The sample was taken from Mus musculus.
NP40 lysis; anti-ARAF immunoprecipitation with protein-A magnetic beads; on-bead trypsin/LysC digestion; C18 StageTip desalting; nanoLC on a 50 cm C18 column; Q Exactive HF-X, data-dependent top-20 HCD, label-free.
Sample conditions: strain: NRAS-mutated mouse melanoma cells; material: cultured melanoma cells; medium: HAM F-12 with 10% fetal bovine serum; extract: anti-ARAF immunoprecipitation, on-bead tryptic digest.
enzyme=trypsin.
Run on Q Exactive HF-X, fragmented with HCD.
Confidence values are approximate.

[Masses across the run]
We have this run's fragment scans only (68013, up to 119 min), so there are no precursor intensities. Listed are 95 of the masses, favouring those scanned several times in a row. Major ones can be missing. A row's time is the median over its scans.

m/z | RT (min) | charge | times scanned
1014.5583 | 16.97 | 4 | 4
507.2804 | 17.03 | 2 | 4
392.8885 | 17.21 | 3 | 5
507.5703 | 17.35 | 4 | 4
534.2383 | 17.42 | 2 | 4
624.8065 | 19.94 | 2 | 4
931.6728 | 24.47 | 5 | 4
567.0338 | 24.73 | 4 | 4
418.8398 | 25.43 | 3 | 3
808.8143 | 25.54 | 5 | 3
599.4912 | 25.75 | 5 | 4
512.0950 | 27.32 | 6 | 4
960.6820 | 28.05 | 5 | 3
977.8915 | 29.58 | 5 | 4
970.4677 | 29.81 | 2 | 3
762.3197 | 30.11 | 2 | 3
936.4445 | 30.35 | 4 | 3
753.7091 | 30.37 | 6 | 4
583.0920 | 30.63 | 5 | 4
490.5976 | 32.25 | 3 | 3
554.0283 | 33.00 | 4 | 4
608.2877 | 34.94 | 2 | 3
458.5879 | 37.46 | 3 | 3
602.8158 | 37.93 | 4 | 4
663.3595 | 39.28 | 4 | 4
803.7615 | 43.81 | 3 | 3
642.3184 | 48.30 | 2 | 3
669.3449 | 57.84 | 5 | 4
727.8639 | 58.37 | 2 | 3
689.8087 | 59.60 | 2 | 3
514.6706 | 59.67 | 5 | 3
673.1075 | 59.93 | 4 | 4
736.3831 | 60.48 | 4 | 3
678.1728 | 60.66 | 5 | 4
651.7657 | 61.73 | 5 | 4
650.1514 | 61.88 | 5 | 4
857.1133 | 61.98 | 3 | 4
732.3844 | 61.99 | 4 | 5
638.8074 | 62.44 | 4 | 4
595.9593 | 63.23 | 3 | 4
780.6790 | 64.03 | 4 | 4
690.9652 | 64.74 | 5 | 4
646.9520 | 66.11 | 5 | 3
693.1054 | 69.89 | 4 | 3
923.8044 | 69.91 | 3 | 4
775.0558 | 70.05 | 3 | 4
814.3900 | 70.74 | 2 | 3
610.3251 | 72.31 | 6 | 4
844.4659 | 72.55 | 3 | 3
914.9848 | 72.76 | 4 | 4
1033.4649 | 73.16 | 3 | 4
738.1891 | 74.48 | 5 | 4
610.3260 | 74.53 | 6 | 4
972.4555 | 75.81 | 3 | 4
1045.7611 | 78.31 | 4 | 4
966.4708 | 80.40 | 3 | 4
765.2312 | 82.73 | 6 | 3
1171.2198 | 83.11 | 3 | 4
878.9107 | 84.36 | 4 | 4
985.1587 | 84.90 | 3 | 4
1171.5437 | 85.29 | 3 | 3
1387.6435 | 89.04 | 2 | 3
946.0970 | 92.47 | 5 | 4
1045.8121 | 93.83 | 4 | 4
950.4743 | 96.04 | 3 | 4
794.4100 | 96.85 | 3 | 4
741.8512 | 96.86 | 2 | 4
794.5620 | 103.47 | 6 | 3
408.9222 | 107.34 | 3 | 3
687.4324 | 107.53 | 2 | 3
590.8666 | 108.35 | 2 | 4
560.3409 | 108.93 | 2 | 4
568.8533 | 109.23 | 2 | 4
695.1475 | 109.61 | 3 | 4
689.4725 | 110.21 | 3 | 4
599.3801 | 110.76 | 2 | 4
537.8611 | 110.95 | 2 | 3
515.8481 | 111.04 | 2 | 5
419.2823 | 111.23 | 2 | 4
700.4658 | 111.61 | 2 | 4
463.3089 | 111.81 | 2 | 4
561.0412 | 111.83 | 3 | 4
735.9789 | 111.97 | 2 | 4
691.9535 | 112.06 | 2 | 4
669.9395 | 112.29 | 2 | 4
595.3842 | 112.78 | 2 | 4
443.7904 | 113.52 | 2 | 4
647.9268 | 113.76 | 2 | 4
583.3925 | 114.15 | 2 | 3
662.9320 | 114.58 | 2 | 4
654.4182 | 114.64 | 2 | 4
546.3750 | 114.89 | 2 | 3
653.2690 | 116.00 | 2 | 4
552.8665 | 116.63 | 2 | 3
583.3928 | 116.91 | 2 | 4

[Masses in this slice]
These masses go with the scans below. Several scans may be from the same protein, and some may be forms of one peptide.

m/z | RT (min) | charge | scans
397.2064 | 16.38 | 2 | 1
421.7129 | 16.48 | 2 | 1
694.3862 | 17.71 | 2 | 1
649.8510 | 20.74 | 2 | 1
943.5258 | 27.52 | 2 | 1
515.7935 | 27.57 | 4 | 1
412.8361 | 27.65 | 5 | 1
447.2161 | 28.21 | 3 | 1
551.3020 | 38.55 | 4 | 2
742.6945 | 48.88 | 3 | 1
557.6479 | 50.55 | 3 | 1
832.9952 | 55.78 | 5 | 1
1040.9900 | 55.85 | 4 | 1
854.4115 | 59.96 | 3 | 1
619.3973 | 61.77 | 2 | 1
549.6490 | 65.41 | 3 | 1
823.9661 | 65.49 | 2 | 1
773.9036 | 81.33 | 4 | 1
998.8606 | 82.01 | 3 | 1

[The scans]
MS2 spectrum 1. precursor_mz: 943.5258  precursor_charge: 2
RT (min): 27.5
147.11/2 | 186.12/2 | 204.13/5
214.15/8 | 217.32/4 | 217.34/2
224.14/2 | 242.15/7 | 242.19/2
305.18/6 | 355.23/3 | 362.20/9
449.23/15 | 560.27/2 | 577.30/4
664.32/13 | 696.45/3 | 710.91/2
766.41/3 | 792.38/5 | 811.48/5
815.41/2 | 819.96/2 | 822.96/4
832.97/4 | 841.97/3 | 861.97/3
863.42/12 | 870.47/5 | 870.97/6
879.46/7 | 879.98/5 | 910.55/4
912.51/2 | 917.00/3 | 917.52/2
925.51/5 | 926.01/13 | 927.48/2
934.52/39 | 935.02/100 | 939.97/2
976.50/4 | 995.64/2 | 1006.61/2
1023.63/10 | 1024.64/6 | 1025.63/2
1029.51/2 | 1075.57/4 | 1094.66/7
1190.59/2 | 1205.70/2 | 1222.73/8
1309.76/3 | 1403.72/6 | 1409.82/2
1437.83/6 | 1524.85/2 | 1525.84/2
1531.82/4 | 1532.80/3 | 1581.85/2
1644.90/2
Peak identities: y1 +K = 147.11, y2 +G = 204.13, y3 +T = 305.18, y4 +G = 362.20, y5 +S = 449.23, y6 +Q = 577.30, y7 +S = 664.32, y8 +Q = 792.38, y9 +A = 863.42, y10 +I = 976.50, y11 +V = 1075.57, y12 +D = 1190.59, y14 +GR = 1403.72, y15 +K = 1531.82, y15++ = 766.41, y16 +I = 1644.90, y16++ = 822.96, b2 +QI = 242.15, b3 +I = 355.23, b6 +KGR = 696.45, b7 +D = 811.48, b8 +V = 910.55, b9 +I = 1023.63, b10 +A = 1094.66, b11 +Q = 1222.73, b12 +S = 1309.76, b13 +Q = 1437.83, b14 +S = 1524.85, b15 +G = 1581.85, b16++ +T = 841.97, b17++ +G = 870.47, y2-H2O = 186.12, y6-NH3 = 560.27, y17-NH3++ = 870.97, b2-H2O = 224.14, b9-NH3 = 1006.61, b11-NH3 = 1205.70, b13-NH3++ = 710.91, b16-H2O++ = 832.97, b17-NH3++ = 861.97, a2 = 214.15, a9 = 995.64, a13 = 1409.82, parent-H2O++ = 934.52, parent-NH3++ = 935.02, int IK = 242.19
Possible sequences: {"QIIKGRDVIAQSQSGTGK": "99%"}
From: Eukaryotic initiation factor 4A-III (Eif4a3, Q91VC3)

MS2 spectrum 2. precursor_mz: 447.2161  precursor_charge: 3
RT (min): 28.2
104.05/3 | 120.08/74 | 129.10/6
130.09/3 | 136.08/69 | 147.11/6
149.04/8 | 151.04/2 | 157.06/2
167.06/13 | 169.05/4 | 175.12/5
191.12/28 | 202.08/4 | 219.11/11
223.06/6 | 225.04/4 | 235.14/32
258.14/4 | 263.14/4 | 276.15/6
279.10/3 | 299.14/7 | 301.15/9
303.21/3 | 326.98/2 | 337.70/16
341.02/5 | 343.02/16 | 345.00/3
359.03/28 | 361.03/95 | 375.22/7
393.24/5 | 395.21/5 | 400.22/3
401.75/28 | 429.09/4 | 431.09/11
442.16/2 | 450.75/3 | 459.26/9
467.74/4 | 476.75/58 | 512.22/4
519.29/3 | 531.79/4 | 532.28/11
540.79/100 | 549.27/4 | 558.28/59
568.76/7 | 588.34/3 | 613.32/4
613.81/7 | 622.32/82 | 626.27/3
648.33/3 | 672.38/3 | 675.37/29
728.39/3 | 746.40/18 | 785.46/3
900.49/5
Peak identities: y1 +R = 175.12, y4 +SKE = 519.29, y5 +E = 648.33, imm M = 104.05, imm F = 120.08
Possible sequences: {"MGQEFVESKER": "55%"}
From: Actin-binding protein WASF2 (Wasf2, Q8BH43), if the peptide is right

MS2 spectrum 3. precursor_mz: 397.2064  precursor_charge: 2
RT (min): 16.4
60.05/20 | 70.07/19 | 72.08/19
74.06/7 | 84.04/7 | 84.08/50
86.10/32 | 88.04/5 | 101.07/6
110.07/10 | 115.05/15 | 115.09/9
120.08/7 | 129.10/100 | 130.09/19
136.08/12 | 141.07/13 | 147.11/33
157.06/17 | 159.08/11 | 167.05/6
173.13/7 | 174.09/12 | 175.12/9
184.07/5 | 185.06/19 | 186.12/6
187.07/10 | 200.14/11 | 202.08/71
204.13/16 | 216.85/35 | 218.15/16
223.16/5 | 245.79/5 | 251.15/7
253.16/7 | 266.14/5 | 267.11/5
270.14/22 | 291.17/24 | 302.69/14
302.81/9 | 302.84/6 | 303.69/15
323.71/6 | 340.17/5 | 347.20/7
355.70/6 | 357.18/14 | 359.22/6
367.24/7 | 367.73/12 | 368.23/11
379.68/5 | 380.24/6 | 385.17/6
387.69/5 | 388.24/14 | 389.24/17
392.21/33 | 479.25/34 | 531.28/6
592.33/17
Peak identities: y1 +K = 147.11, y2 +G = 204.13, y3 +S = 291.17, y4 +T = 392.21, y5 +S = 479.25, y6 +L = 592.33, b2 +SN = 202.08, y1-H2O = 129.10, y1-NH3 = 130.09, y2-H2O = 186.12, b2-H2O = 184.07, b2-NH3 = 185.06, b4-NH3 = 385.17, a1 = 60.05, a2 = 174.09, imm T = 74.06, imm K-NH3 = 84.08, imm L/I = 86.10
Possible sequences: {"SNLSTSGK": "99%"}
From: CCR4-NOT transcription complex subunit 2 (Cnot2, Q8C5L3)

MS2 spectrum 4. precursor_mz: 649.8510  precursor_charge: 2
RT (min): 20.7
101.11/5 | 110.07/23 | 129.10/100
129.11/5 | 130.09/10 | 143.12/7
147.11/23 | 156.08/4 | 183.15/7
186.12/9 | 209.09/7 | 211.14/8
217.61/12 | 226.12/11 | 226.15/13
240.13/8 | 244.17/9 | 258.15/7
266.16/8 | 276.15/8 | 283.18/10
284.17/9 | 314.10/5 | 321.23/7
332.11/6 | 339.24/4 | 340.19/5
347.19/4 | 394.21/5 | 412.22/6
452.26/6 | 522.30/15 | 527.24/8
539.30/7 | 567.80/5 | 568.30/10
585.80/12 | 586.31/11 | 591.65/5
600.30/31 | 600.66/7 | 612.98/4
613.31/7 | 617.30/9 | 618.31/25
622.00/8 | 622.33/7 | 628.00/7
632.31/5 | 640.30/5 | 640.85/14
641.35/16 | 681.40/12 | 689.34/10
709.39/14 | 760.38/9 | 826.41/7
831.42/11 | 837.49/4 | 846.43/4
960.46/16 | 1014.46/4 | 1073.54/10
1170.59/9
Peak identities: y1 +K = 147.11, y2 +E = 276.15, y9 = 1073.54, y10 +P = 1170.59, y10++ = 585.80, b2 +KP = 226.15, b7 = 837.49, y1-H2O = 129.10, y1-NH3 = 130.09, y2-H2O = 258.15, b10-H2O++ = 567.80, a1 = 101.11, parent-H2O++ = 640.85, parent-NH3++ = 641.35, int KPEG = 412.22
Possible sequences: {"KPEKEKPEGEK": "70%", "PLEKQKDPSEK": "15%"}
The evidence is split between these peptides.
From: H2B.W histone 2 (H2bw2, Q9DAB5), if the peptide is right

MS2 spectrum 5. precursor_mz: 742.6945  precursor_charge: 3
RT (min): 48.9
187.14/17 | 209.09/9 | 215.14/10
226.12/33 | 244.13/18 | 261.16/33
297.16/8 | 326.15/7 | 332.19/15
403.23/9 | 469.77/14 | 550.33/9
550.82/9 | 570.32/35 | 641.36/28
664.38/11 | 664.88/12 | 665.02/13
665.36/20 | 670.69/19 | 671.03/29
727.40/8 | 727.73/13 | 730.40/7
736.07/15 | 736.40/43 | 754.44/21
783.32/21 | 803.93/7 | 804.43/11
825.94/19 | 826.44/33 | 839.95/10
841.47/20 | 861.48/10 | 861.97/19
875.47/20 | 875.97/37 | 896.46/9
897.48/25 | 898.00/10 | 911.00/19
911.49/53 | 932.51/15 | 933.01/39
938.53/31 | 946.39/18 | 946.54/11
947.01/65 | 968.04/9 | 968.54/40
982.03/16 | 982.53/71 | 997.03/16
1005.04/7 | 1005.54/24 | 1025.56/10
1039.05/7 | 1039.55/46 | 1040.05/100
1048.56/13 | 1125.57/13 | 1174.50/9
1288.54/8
Peak identities: y6 = 570.32, y7 +A = 641.36, y8 +L = 754.44, y9 +S = 841.47, y10 +P = 938.53, y10++ = 469.77, b3 +TSH = 326.15, b7 = 783.32, b8 +Y = 946.39, b10 +ID = 1174.50, b11 +N = 1288.54
Possible sequences: {"TSHVENDYIDNPSLAPATGPK": "90%"}
From: Protein sprouty homolog 4 (Spry4, Q9WTP2)

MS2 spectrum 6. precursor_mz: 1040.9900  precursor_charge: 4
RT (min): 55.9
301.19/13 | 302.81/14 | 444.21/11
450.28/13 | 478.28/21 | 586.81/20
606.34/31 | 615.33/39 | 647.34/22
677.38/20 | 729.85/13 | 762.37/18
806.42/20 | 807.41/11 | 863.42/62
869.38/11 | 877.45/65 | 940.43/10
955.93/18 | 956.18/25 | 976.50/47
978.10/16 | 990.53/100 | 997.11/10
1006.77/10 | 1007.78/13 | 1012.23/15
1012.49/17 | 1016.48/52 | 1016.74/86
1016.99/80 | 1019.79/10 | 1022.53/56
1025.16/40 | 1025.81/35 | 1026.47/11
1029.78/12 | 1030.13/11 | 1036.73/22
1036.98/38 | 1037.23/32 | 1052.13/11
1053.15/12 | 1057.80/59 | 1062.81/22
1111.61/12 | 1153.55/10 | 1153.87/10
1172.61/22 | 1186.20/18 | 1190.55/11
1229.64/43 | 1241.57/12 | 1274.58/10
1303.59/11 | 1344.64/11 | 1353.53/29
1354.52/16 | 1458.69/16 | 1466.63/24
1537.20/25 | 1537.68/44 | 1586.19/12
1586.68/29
Peak identities: y5 = 647.34, y6 +D = 762.37, y7 +T = 863.42, y8 +L = 976.50, y10 +PV = 1172.61, y10++ = 586.81, y11 +G = 1229.64, y11++ = 615.33, y13 +ND = 1458.69, y13++ = 729.85, y27++ = 1537.68, y28++ +P = 1586.19, y28+++ = 1057.80, b5 = 478.28, b6 +Q = 606.34, b7 +A = 677.38, b8 +E = 806.42, b9 +A = 877.45, b10 +L = 990.53, b27++ = 1466.63, b27+++ = 978.10, b28+++ +G = 997.11, y21-NH3++ = 1190.55, y28-H3PO4++ = 1537.20, a5 = 450.28, parent-H3PO4++++ = 1016.48, parent-NH3++++ = 1036.73, parent-H3PO4++++ 13C = 1016.74, parent-H3PO4++++ 13C2 = 1016.99, parent-NH3++++ 13C = 1036.98, parent-NH3++++ 13C2 = 1037.23, y28++ 13C = 1586.68
Possible sequences: {"AVAVHQAEALPGPS[Phospho]LDQWHRSAGEDNDGPVLTDEQKSR": "50%", "AVAVHQAEALPGPSLDQWHRS[Phospho]AGEDNDGPVLTDEQKSR": "30%"}
The peaks do not settle the modification site.
From: ADP-ribosylation factor-like protein 6-interacting protein 4 (Arl6ip4, Q9JM93), if the peptide is right

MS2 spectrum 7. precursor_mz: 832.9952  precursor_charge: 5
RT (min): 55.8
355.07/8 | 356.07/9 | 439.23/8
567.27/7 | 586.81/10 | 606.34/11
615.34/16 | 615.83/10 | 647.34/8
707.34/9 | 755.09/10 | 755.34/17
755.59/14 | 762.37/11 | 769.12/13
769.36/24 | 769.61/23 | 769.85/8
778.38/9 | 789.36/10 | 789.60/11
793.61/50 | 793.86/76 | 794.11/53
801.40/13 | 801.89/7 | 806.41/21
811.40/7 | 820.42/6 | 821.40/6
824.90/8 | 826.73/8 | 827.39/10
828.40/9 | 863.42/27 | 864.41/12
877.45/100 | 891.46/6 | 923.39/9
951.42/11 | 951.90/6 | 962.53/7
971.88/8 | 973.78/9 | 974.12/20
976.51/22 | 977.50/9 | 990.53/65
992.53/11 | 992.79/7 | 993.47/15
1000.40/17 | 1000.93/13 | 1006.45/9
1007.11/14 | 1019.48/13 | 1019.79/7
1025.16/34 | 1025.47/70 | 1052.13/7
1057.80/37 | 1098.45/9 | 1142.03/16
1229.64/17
Peak identities: y5 = 647.34, y6 +D = 762.37, y7 +T = 863.42, y8 +L = 976.51, y10++ +PV = 586.81, y11 +G = 1229.64, y11++ = 615.34, y26+++ = 1006.45, y28+++ +PG = 1057.80, b6 = 606.34, b8 +AE = 806.41, b9 +A = 877.45, b9++ = 439.23, b10 +L = 990.53, int WHRS = 567.27
Possible sequences: {"AVAVHQAEALPGPS[Phospho]LDQWHRSAGEDNDGPVLTDEQKSR": "50%", "AVAVHQAEALPGPSLDQWHRS[Phospho]AGEDNDGPVLTDEQKSR": "30%"}
The peaks do not settle the modification site.
From: ADP-ribosylation factor-like protein 6-interacting protein 4 (Arl6ip4, Q9JM93), if the peptide is right

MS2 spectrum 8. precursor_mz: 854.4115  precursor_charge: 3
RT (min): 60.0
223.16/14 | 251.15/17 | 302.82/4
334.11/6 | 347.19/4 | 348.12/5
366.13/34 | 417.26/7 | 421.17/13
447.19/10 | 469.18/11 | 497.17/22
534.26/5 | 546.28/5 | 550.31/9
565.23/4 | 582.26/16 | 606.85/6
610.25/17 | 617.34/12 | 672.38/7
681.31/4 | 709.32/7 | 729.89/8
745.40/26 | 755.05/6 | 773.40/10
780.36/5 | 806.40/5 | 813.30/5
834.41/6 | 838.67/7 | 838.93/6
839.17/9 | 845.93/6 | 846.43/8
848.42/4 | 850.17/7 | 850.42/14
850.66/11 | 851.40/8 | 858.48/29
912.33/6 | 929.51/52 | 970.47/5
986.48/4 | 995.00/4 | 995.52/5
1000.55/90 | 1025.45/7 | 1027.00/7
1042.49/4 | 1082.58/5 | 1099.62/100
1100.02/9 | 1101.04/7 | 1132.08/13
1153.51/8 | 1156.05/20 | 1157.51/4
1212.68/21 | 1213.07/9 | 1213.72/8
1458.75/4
Peak identities: y3 +AEK = 347.19, y7 = 806.40, y20++ = 1156.05, b2 +HL = 251.15, b18++ = 1042.49, a2 = 223.16, parent-H2O+++ = 848.42
Possible sequences: {"HLAAENRLTEMETMQSQLMAEK": "60%"}
From: Myosin-9 (Myh9, Q8VDD5), if the peptide is right
Probably mixed in: YSDMIVAAIQAEKNR, 2+, precursor 854.94. Ions: b3 = 366.13, y3 = 417.26, b4 = 497.17, b5 = 610.25, y5 = 617.34, b6 = 709.32, y6 = 745.40, b7 = 780.36, b8 = 851.40, y7 = 858.48, y8 = 929.51, y9 = 1000.55, y10 = 1099.62

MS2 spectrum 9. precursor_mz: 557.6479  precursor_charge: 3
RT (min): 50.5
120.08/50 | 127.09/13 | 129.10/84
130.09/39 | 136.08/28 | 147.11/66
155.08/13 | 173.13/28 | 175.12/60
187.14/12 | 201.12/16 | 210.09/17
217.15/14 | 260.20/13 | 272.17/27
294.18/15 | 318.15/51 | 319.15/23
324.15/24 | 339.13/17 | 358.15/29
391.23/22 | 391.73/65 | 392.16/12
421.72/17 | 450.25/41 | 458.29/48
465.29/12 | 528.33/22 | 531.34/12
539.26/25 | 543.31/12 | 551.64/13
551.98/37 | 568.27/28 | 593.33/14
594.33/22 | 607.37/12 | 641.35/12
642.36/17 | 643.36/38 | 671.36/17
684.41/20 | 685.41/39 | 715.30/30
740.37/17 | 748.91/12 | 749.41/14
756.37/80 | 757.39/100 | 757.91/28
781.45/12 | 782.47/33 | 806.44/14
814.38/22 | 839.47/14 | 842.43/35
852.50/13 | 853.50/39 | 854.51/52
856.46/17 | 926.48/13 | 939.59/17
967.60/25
Peak identities: y1 +R = 175.12, y4 +LSR = 531.34, y8++ = 458.29, y14++ = 757.91, b7 = 756.37, b9 +VA = 926.48, b14++ = 748.91, y12-NH3++ = 642.36, y14-NH3++ = 749.41, parent-H2O+++ = 551.64, parent-NH3+++ = 551.98
Possible sequences: {"RDVVGNDVATILSRR": "90%"}
From: Actin-binding protein WASF2 (Wasf2, Q8BH43)

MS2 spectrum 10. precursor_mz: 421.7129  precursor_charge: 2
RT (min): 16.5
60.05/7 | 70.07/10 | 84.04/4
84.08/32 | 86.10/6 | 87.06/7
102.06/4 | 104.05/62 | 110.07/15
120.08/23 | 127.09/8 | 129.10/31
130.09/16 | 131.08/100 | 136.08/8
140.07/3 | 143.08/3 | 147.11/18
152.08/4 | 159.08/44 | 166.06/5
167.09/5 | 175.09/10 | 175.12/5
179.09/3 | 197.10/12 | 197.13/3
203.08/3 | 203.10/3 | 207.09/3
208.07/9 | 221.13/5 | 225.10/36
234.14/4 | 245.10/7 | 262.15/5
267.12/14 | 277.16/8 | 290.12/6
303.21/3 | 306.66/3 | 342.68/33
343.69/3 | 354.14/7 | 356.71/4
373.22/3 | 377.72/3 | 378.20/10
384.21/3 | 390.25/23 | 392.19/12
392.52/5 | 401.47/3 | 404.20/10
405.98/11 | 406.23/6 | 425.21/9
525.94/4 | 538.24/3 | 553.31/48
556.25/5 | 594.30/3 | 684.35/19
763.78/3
Peak identities: y1 +K = 147.11, y2 +R = 303.21, y3 +S = 390.25, y4 +Y = 553.31, y4++ = 277.16, y5 +M = 684.35, y5++ = 342.68, y6++ +A = 378.20, b2 +SA = 159.08, b3 +M = 290.12, y1-H2O = 129.10, y1-NH3 = 130.09, y3-NH3 = 373.22, a1 = 60.05, a2 = 131.08, int AM-CO = 175.09, int AM = 203.08, imm K-NH3 = 84.08, imm M = 104.05, imm Y = 136.08
Possible sequences: {"SAMYSRK": "99%"}
From: Large ribosomal subunit protein eL6 (Rpl6, P47911)

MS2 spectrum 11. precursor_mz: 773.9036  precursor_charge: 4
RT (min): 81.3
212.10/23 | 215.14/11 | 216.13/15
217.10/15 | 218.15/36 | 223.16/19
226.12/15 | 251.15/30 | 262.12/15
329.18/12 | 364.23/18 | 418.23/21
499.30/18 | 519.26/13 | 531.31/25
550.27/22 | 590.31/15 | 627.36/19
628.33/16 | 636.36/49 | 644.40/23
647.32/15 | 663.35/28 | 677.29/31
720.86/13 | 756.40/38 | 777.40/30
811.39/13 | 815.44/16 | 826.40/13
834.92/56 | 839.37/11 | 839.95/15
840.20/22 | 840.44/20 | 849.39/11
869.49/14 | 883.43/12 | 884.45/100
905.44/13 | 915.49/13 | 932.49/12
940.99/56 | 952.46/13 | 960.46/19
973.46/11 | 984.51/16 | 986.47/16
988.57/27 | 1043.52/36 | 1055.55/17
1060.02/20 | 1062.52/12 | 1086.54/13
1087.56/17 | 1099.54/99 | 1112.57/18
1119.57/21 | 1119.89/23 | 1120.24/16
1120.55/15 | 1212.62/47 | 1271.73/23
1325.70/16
Peak identities: y5 = 590.31, y12++ = 720.86, y13++ +L = 777.40, y14++ +D = 834.92, y16++ +LV = 940.99, y19++ +DDL = 1112.57, b4 = 499.30, b5 +Q = 627.36, b6 +E = 756.40, b7 +L = 869.49, b8 +D = 984.51, b9 +D = 1099.54, b9++ = 550.27, b10 +L = 1212.62, b11 +L = 1325.70, b11++ = 663.35, b15++ = 884.45, y14-NH3++ = 826.40, y16-NH3++ = 932.49
Possible sequences: {"TRLQQELDDLLVDLDHQRQSVSNLEK": "99%"}
From: Myosin-9 (Myh9, Q8VDD5)

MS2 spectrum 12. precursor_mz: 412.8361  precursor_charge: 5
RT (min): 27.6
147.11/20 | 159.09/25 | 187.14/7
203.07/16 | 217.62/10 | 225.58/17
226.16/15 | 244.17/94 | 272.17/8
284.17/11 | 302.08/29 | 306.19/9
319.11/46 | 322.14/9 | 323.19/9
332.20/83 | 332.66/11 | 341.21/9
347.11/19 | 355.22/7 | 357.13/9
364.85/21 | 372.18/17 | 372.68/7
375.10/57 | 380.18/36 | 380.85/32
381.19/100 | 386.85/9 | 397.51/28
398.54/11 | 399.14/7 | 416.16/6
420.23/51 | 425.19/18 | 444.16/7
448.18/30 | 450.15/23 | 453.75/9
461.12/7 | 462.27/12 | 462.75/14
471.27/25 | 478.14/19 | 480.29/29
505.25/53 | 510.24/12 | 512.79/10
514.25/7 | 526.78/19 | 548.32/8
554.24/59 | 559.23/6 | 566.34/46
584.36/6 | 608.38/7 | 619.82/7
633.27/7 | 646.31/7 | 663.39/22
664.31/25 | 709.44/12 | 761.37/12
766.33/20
Peak identities: y1 +K = 147.11, y2 +H = 284.17, y4 +PV = 480.29, y5 +K = 608.38, y6 +T = 709.44, y6++ = 355.22, b5++ = 306.19, b8++ +PDT = 462.75, b9++ +Q = 526.78, b10++ +W = 619.82, b8-H2O++ = 453.75, imm W = 159.09
Possible sequences: {"AIRRNPDTQWITKPVHK": "90%"}
From: Large ribosomal subunit protein eL15 (Rpl15, Q9CZM2)

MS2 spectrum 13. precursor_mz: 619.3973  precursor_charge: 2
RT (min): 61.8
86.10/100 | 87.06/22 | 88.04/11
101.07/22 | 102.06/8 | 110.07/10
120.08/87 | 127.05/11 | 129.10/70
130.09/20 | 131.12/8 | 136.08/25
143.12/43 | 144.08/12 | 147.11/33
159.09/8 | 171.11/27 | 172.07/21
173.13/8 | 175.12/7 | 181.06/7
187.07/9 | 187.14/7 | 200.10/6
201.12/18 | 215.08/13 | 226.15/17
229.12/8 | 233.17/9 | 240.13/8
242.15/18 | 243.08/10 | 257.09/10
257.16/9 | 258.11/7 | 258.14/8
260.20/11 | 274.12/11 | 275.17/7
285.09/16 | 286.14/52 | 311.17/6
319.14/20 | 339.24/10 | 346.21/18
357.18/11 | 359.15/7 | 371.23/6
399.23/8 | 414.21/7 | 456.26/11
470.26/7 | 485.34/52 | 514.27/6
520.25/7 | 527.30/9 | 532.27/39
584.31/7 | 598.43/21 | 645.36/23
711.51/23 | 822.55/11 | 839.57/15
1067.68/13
Peak identities: y1 +K = 147.11, y2 +I = 260.20, y4 +PK = 485.34, y5 +L = 598.43, y6 +I = 711.51, y7 +Q = 839.57, y9 +DL = 1067.68, b2 +AV = 171.11, b3 +D = 286.14, b4 +L = 399.23, y1-H2O = 129.10, y1-NH3 = 130.09, y7-NH3 = 822.55, a2 = 143.12, a3 = 258.14, a4 = 371.23, int LPK = 339.24, int DLQ = 357.18, int DLQI = 470.26, imm L/I = 86.10, imm D = 88.04, imm Q = 101.07
Possible sequences: {"AVDLQILPKIK": "99%"}
From: Large ribosomal subunit protein eL6 (Rpl6, P47911)

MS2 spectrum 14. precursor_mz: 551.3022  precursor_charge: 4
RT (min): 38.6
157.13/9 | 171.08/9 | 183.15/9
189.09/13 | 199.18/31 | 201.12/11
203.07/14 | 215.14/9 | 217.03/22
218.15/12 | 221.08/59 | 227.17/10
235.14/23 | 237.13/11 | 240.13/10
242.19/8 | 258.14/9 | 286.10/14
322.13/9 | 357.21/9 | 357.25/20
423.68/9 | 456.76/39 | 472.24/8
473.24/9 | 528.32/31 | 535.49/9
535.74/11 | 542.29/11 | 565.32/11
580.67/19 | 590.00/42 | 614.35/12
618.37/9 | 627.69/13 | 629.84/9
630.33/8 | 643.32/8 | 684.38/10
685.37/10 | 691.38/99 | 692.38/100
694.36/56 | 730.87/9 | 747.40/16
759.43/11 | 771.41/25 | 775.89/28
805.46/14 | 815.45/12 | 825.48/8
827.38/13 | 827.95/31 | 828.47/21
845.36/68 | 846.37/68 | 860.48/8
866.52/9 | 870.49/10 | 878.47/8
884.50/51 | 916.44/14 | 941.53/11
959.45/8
Peak identities: no assignments
Possible sequences: unassigned

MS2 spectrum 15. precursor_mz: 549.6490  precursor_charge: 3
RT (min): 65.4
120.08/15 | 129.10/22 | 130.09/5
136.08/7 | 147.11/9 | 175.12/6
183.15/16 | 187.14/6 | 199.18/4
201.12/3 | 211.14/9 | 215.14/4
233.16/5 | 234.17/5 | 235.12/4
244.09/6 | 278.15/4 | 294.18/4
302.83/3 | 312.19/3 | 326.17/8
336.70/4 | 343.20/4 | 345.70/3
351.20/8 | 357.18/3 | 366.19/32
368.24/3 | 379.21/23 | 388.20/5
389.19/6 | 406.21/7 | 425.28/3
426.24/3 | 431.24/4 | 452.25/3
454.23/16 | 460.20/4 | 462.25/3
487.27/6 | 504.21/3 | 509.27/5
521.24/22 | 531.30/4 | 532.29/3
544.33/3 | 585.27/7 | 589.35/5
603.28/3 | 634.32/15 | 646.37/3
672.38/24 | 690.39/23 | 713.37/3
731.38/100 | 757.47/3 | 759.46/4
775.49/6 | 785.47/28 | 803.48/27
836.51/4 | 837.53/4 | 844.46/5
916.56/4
Peak identities: y1 +K = 147.11, y2 +M = 278.15, y3 +Q = 406.21, y4 +D = 521.24, y5 +I = 634.32, y6 +P = 731.38, y6++ = 366.19, y7 +L = 844.46, b3 +LQH = 379.21, b6 +PLT = 690.39, b6++ = 345.70, b7 +I = 803.48, b8 +L = 916.56, y1-H2O = 129.10, y1-NH3 = 130.09, y3-NH3 = 389.19, y4-NH3 = 504.21, y6-H2O = 713.37, b6-H2O = 672.38, b6-H2O++ = 336.70, b7-H2O = 785.47, a7 = 775.49, int PL-CO = 183.15, int LT-CO = 187.14, int PL = 211.14, int LT = 215.14, int HP = 235.12, int DQ = 244.09, int PLT-H2O = 294.18, int PLT = 312.19, int PID = 326.17, int IDQ = 357.18, int PLTI = 425.28, int PIDQ = 454.23, int PIDQM = 585.27
Possible sequences: {"LQHPLTILPIDQMK": "99%"}
From: Protein sprouty homolog 4 (Spry4, Q9WTP2)

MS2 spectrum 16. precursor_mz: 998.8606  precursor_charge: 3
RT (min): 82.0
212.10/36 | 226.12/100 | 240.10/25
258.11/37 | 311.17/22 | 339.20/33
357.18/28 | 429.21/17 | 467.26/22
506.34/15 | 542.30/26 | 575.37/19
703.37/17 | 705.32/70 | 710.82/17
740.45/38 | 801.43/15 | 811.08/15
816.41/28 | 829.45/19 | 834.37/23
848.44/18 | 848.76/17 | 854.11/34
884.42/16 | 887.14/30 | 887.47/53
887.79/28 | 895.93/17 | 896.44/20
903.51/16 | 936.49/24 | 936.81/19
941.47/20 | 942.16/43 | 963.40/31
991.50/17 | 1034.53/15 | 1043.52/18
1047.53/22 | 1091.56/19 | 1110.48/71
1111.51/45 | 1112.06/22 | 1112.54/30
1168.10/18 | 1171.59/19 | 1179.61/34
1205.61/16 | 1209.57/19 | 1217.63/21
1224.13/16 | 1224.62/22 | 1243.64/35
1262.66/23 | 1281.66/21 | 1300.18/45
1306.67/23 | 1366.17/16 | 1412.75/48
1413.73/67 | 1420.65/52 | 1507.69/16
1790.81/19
Peak identities: y4 = 506.34, y6 +PH = 740.45, y7 +Y = 903.51, y8 +M = 1034.53, y9 +G = 1091.56, y10 +N = 1205.61, y11 +T = 1306.67, y20++ = 1179.61, y21++ +Q = 1243.64, y22++ +L = 1300.18, y24++ +PQ = 1412.75, y24+++ = 942.16, b21-NH3++ = 1168.10
Possible sequences: {"AVPQLQGYLRSQFSLTNGMYPHKLVF": "90%"}
From: Large ribosomal subunit protein eL6 (Rpl6, P47911)
Probably mixed in: STSVPAPYISVTPDASPNVFEEPESNMK, 3+, precursor 998.47. Ions: y6 = 705.32, y7 = 834.37, y8 = 963.40, y9 = 1110.48, y12 = 1420.65

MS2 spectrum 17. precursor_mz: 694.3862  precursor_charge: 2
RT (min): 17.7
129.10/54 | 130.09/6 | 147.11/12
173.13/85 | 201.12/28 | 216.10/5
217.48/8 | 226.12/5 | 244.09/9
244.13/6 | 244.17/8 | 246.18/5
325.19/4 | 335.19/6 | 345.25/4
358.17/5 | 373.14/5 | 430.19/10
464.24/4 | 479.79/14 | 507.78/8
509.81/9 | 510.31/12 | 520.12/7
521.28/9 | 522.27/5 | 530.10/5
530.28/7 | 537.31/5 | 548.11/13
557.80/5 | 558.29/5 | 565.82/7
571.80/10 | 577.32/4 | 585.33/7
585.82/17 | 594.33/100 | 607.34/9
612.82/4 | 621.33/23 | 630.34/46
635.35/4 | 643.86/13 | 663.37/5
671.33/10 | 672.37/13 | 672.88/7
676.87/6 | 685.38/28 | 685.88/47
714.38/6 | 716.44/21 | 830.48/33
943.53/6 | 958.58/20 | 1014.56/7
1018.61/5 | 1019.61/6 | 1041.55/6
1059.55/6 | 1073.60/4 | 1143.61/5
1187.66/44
Peak identities: y1 +K = 147.11, y2 +V = 246.18, y3 +V = 345.25, y7 = 716.44, y8 +N = 830.48, y9 +K = 958.58, y9++ = 479.79, y10 +D = 1073.60, y10++ = 537.31, y11++ +G = 565.82, y12 +G = 1187.66, y12++ = 594.33, y13++ +V = 643.86, b2 +TV = 201.12, b5 +GGD = 430.19, b6 +K = 558.29, b11++ = 522.27, b12++ +V = 571.80, b13++ +V = 621.33, y1-H2O = 129.10, y1-NH3 = 130.09, y12-H2O++ = 585.33, y12-NH3++ = 585.82, y13-NH3++ = 635.35, b13-NH3++ = 612.82, a2 = 173.13, parent-H2O++ = 685.38, parent-NH3++ = 685.88, int GGT = 216.10, int DK = 244.13, int DKN = 358.17
Possible sequences: {"TVGGDKNGGTRVVK": "99%"}
From: Large ribosomal subunit protein eL6 (Rpl6, P47911)

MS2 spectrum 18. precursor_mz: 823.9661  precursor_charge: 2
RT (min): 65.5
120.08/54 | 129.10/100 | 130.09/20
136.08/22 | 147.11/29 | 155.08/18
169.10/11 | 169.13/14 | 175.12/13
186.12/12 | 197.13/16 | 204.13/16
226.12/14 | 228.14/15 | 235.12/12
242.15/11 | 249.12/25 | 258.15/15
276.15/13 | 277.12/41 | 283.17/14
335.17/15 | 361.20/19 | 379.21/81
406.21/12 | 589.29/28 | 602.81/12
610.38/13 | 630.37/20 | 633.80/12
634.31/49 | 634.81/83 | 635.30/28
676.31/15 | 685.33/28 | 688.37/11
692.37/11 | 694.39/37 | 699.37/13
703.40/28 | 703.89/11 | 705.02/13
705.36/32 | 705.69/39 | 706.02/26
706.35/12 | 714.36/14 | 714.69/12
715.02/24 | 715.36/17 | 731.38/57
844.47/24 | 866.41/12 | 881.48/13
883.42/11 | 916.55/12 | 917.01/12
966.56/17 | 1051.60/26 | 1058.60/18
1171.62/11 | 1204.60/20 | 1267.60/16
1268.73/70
The same neutral mass as scan 15, at another charge and at about the same time. The peaks in common include scan 15's b3, b8, y1, y3, y6 and y7.
Peak identities: y1 +K = 147.11, y3 +QM = 406.21, y6 +PID = 731.38, y7 +L = 844.47, y9 +TI = 1058.60, y11 +PL = 1268.73, y12++ +H = 703.40, b2 +LQ = 242.15, b3 +H = 379.21, b8 = 916.55, y1-H2O = 129.10, y1-NH3 = 130.09, y6-NH3 = 714.36, y12-H2O++ = 694.39, b3-H2O = 361.20
Possible sequences: {"LQHPLTILPIDQMK": "99%"}
From: Protein sprouty homolog 4 (Spry4, Q9WTP2)

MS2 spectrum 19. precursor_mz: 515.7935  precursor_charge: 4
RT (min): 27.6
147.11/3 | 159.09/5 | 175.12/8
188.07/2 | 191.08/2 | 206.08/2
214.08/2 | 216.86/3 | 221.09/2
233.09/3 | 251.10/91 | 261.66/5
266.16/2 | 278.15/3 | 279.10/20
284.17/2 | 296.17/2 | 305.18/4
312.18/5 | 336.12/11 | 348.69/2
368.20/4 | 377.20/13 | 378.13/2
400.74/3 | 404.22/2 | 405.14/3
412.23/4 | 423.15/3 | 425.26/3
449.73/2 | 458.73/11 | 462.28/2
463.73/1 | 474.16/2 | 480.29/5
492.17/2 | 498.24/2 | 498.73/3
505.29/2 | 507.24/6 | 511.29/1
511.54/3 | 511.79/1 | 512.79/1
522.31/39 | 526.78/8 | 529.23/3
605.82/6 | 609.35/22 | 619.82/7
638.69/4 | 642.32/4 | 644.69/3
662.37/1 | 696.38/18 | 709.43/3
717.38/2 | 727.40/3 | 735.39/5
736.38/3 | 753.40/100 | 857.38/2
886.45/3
Same neutral mass as scan 12, in a different charge state and at about the same time. Recurring here: scan 12's b9++, b10++, y1, y2, y4 and y6.
Peak identities: y1 +K = 147.11, y2 +H = 284.17, y4 +PV = 480.29, y6 +TK = 709.43, b7++ = 412.23, b9++ +TQ = 526.78, b10++ +W = 619.82, b16+++ = 638.69, y2-H2O = 266.16, y4-H2O = 462.28, parent-H2O++++ = 511.29, parent-NH3++++ = 511.54, imm W = 159.09, parent-NH3++++ 13C = 511.79
Possible sequences: {"AIRRNPDTQWITKPVHK": "90%"}
From: Large ribosomal subunit protein eL15 (Rpl15, Q9CZM2)
Probably mixed in: DYGSSPLHR, 2+, precursor 516.25. Ions: y1 = 175.12, b2 = 279.10, y2 = 312.18, b3 = 336.12, b4 = 423.15, y3 = 425.26, y4 = 522.31, y5 = 609.35, y6 = 696.38, y7 = 753.40, b8 = 857.38

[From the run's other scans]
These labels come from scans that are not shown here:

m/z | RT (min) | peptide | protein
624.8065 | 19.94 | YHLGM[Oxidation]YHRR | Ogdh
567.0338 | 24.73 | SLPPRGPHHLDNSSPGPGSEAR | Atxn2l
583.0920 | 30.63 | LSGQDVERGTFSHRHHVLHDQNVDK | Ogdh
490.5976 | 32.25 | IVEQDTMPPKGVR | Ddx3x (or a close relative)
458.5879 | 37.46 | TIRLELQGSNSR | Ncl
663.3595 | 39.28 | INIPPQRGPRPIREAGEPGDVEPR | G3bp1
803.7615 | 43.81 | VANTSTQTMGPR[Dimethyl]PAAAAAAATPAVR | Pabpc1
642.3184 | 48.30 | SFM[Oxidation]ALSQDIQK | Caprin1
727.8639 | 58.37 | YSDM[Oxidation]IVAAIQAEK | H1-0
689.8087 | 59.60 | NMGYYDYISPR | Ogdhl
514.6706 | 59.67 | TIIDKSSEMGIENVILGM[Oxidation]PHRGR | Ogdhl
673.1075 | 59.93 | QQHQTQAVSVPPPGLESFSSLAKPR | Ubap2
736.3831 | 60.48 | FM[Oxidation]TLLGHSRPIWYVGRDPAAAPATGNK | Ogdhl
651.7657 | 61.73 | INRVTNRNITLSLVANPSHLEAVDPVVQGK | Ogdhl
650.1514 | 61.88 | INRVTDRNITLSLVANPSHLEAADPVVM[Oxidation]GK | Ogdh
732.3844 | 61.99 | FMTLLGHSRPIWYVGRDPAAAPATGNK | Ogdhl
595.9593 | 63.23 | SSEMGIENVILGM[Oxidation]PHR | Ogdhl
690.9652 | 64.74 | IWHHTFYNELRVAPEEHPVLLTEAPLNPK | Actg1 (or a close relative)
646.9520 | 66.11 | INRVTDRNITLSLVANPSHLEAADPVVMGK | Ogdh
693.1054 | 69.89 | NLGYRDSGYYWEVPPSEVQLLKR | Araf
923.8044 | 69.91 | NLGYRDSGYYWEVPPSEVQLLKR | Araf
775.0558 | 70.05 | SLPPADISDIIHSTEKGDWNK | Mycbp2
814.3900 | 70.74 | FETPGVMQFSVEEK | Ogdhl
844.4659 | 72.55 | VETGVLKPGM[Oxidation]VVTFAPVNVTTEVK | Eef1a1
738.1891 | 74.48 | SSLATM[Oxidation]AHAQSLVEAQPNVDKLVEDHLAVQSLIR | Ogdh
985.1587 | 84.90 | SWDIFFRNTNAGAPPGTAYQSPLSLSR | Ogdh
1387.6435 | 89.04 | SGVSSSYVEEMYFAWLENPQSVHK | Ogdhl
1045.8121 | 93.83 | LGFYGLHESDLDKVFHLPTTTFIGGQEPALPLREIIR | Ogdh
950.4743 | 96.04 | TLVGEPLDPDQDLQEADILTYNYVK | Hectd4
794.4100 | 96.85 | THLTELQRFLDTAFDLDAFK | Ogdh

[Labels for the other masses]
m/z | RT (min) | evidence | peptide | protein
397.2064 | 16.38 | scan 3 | SNLSTSGK | Cnot2
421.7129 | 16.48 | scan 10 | SAMYSRK | Rpl6
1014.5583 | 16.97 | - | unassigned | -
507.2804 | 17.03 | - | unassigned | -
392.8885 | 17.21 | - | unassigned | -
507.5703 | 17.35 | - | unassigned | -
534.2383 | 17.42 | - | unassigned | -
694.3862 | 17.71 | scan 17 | TVGGDKNGGTRVVK | Rpl6
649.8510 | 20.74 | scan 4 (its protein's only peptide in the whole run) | KPEKEKPEGEK (uncertain) | H2bw2, if the peptide is right (rests on one peptide)
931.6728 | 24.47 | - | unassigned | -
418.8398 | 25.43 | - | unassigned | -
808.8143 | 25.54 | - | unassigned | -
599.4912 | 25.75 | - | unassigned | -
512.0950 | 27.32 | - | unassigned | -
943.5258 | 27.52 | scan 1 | QIIKGRDVIAQSQSGTGK | Eif4a3
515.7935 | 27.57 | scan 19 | AIRRNPDTQWITKPVHK | Rpl15
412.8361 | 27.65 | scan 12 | AIRRNPDTQWITKPVHK | Rpl15
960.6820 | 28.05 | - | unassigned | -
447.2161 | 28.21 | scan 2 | MGQEFVESKER (uncertain) | Wasf2, if the peptide is right
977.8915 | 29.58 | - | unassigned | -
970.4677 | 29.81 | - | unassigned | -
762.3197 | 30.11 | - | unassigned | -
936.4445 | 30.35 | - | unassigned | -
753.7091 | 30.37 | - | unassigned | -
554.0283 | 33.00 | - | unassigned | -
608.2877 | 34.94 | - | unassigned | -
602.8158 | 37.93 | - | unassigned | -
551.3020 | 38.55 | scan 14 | unassigned | -
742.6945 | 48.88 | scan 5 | TSHVENDYIDNPSLAPATGPK | Spry4
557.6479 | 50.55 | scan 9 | RDVVGNDVATILSRR | Wasf2
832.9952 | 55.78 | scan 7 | AVAVHQAEALPGPS[Phospho]LDQWHRSAGEDNDGPVLTDEQKSR (only a guess) | Arl6ip4, if the peptide is right
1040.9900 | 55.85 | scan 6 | AVAVHQAEALPGPS[Phospho]LDQWHRSAGEDNDGPVLTDEQKSR (only a guess) | Arl6ip4, if the peptide is right
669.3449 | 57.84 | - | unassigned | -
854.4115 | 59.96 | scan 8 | HLAAENRLTEMETMQSQLMAEK (uncertain) | Myh9, if the peptide is right
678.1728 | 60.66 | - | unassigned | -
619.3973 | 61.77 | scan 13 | AVDLQILPKIK | Rpl6
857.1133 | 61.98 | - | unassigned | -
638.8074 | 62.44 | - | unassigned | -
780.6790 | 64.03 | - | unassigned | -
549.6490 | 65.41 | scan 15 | LQHPLTILPIDQMK | Spry4
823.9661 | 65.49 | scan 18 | LQHPLTILPIDQMK | Spry4
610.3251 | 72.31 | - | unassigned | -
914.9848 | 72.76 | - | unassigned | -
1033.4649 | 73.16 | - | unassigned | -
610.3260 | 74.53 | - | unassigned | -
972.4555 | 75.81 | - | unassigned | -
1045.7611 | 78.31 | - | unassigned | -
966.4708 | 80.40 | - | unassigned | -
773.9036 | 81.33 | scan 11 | TRLQQELDDLLVDLDHQRQSVSNLEK | Myh9
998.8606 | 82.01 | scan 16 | AVPQLQGYLRSQFSLTNGMYPHKLVF | Rpl6
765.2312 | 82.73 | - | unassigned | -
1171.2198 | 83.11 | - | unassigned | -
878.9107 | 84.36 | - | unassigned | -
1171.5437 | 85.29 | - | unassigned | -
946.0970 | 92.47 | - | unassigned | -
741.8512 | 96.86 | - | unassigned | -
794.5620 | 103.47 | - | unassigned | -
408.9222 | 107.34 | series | probably a PEG-type polymer or detergent, in a series 44.026 Da apart in neutral mass | -
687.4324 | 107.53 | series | probably a PEG-type polymer or detergent, in a series 44.026 Da apart in neutral mass | -
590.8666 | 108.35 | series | probably a PEG-type polymer or detergent, in a series 44.026 Da apart in neutral mass | -
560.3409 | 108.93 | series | probably a PEG-type polymer or detergent, in a series 44.026 Da apart in neutral mass | -
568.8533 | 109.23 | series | probably a PEG-type polymer or detergent, in a series 44.026 Da apart in neutral mass | -
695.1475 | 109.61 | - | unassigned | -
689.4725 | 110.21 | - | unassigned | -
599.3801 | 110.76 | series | probably a PEG-type polymer or detergent, in a series 44.026 Da apart in neutral mass | -
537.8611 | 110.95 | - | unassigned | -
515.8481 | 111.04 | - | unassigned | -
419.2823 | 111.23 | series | probably a PEG-type polymer or detergent, in a series 44.026 Da apart in neutral mass | -
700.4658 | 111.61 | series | probably a PEG-type polymer or detergent, in a series 44.026 Da apart in neutral mass | -
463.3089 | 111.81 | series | probably a PEG-type polymer or detergent, in a series 44.026 Da apart in neutral mass | -
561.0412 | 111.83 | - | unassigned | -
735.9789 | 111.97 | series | probably a PEG-type polymer or detergent, in a series 44.026 Da apart in neutral mass | -
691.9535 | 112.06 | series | probably a PEG-type polymer or detergent, in a series 44.026 Da apart in neutral mass | -
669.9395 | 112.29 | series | probably a PEG-type polymer or detergent, in a series 44.026 Da apart in neutral mass | -
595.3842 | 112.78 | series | probably a PEG-type polymer or detergent, in a series 44.026 Da apart in neutral mass | -
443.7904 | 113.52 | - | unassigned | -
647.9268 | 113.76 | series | probably a PEG-type polymer or detergent, in a series 44.026 Da apart in neutral mass | -
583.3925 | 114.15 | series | probably a PEG-type polymer or detergent, in a series 44.026 Da apart in neutral mass | -
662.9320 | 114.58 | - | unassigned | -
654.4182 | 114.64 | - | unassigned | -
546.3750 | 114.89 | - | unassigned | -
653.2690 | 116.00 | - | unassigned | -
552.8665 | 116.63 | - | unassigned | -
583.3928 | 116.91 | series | probably a PEG-type polymer or detergent, in a series 44.026 Da apart in neutral mass | -

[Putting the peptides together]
- Scans 5, 15 and 18: 2 peptides of Protein sprouty homolog 4 (Spry4, Q9WTP2). These scans cover residues 32-66 of its 300 residues.
- Scans 10, 13, 16 and 17: 4 peptides of Large ribosomal subunit protein eL6 (Rpl6, P47911). These scans cover residues 67-73, 103-116 and 260-296 of its 296 residues.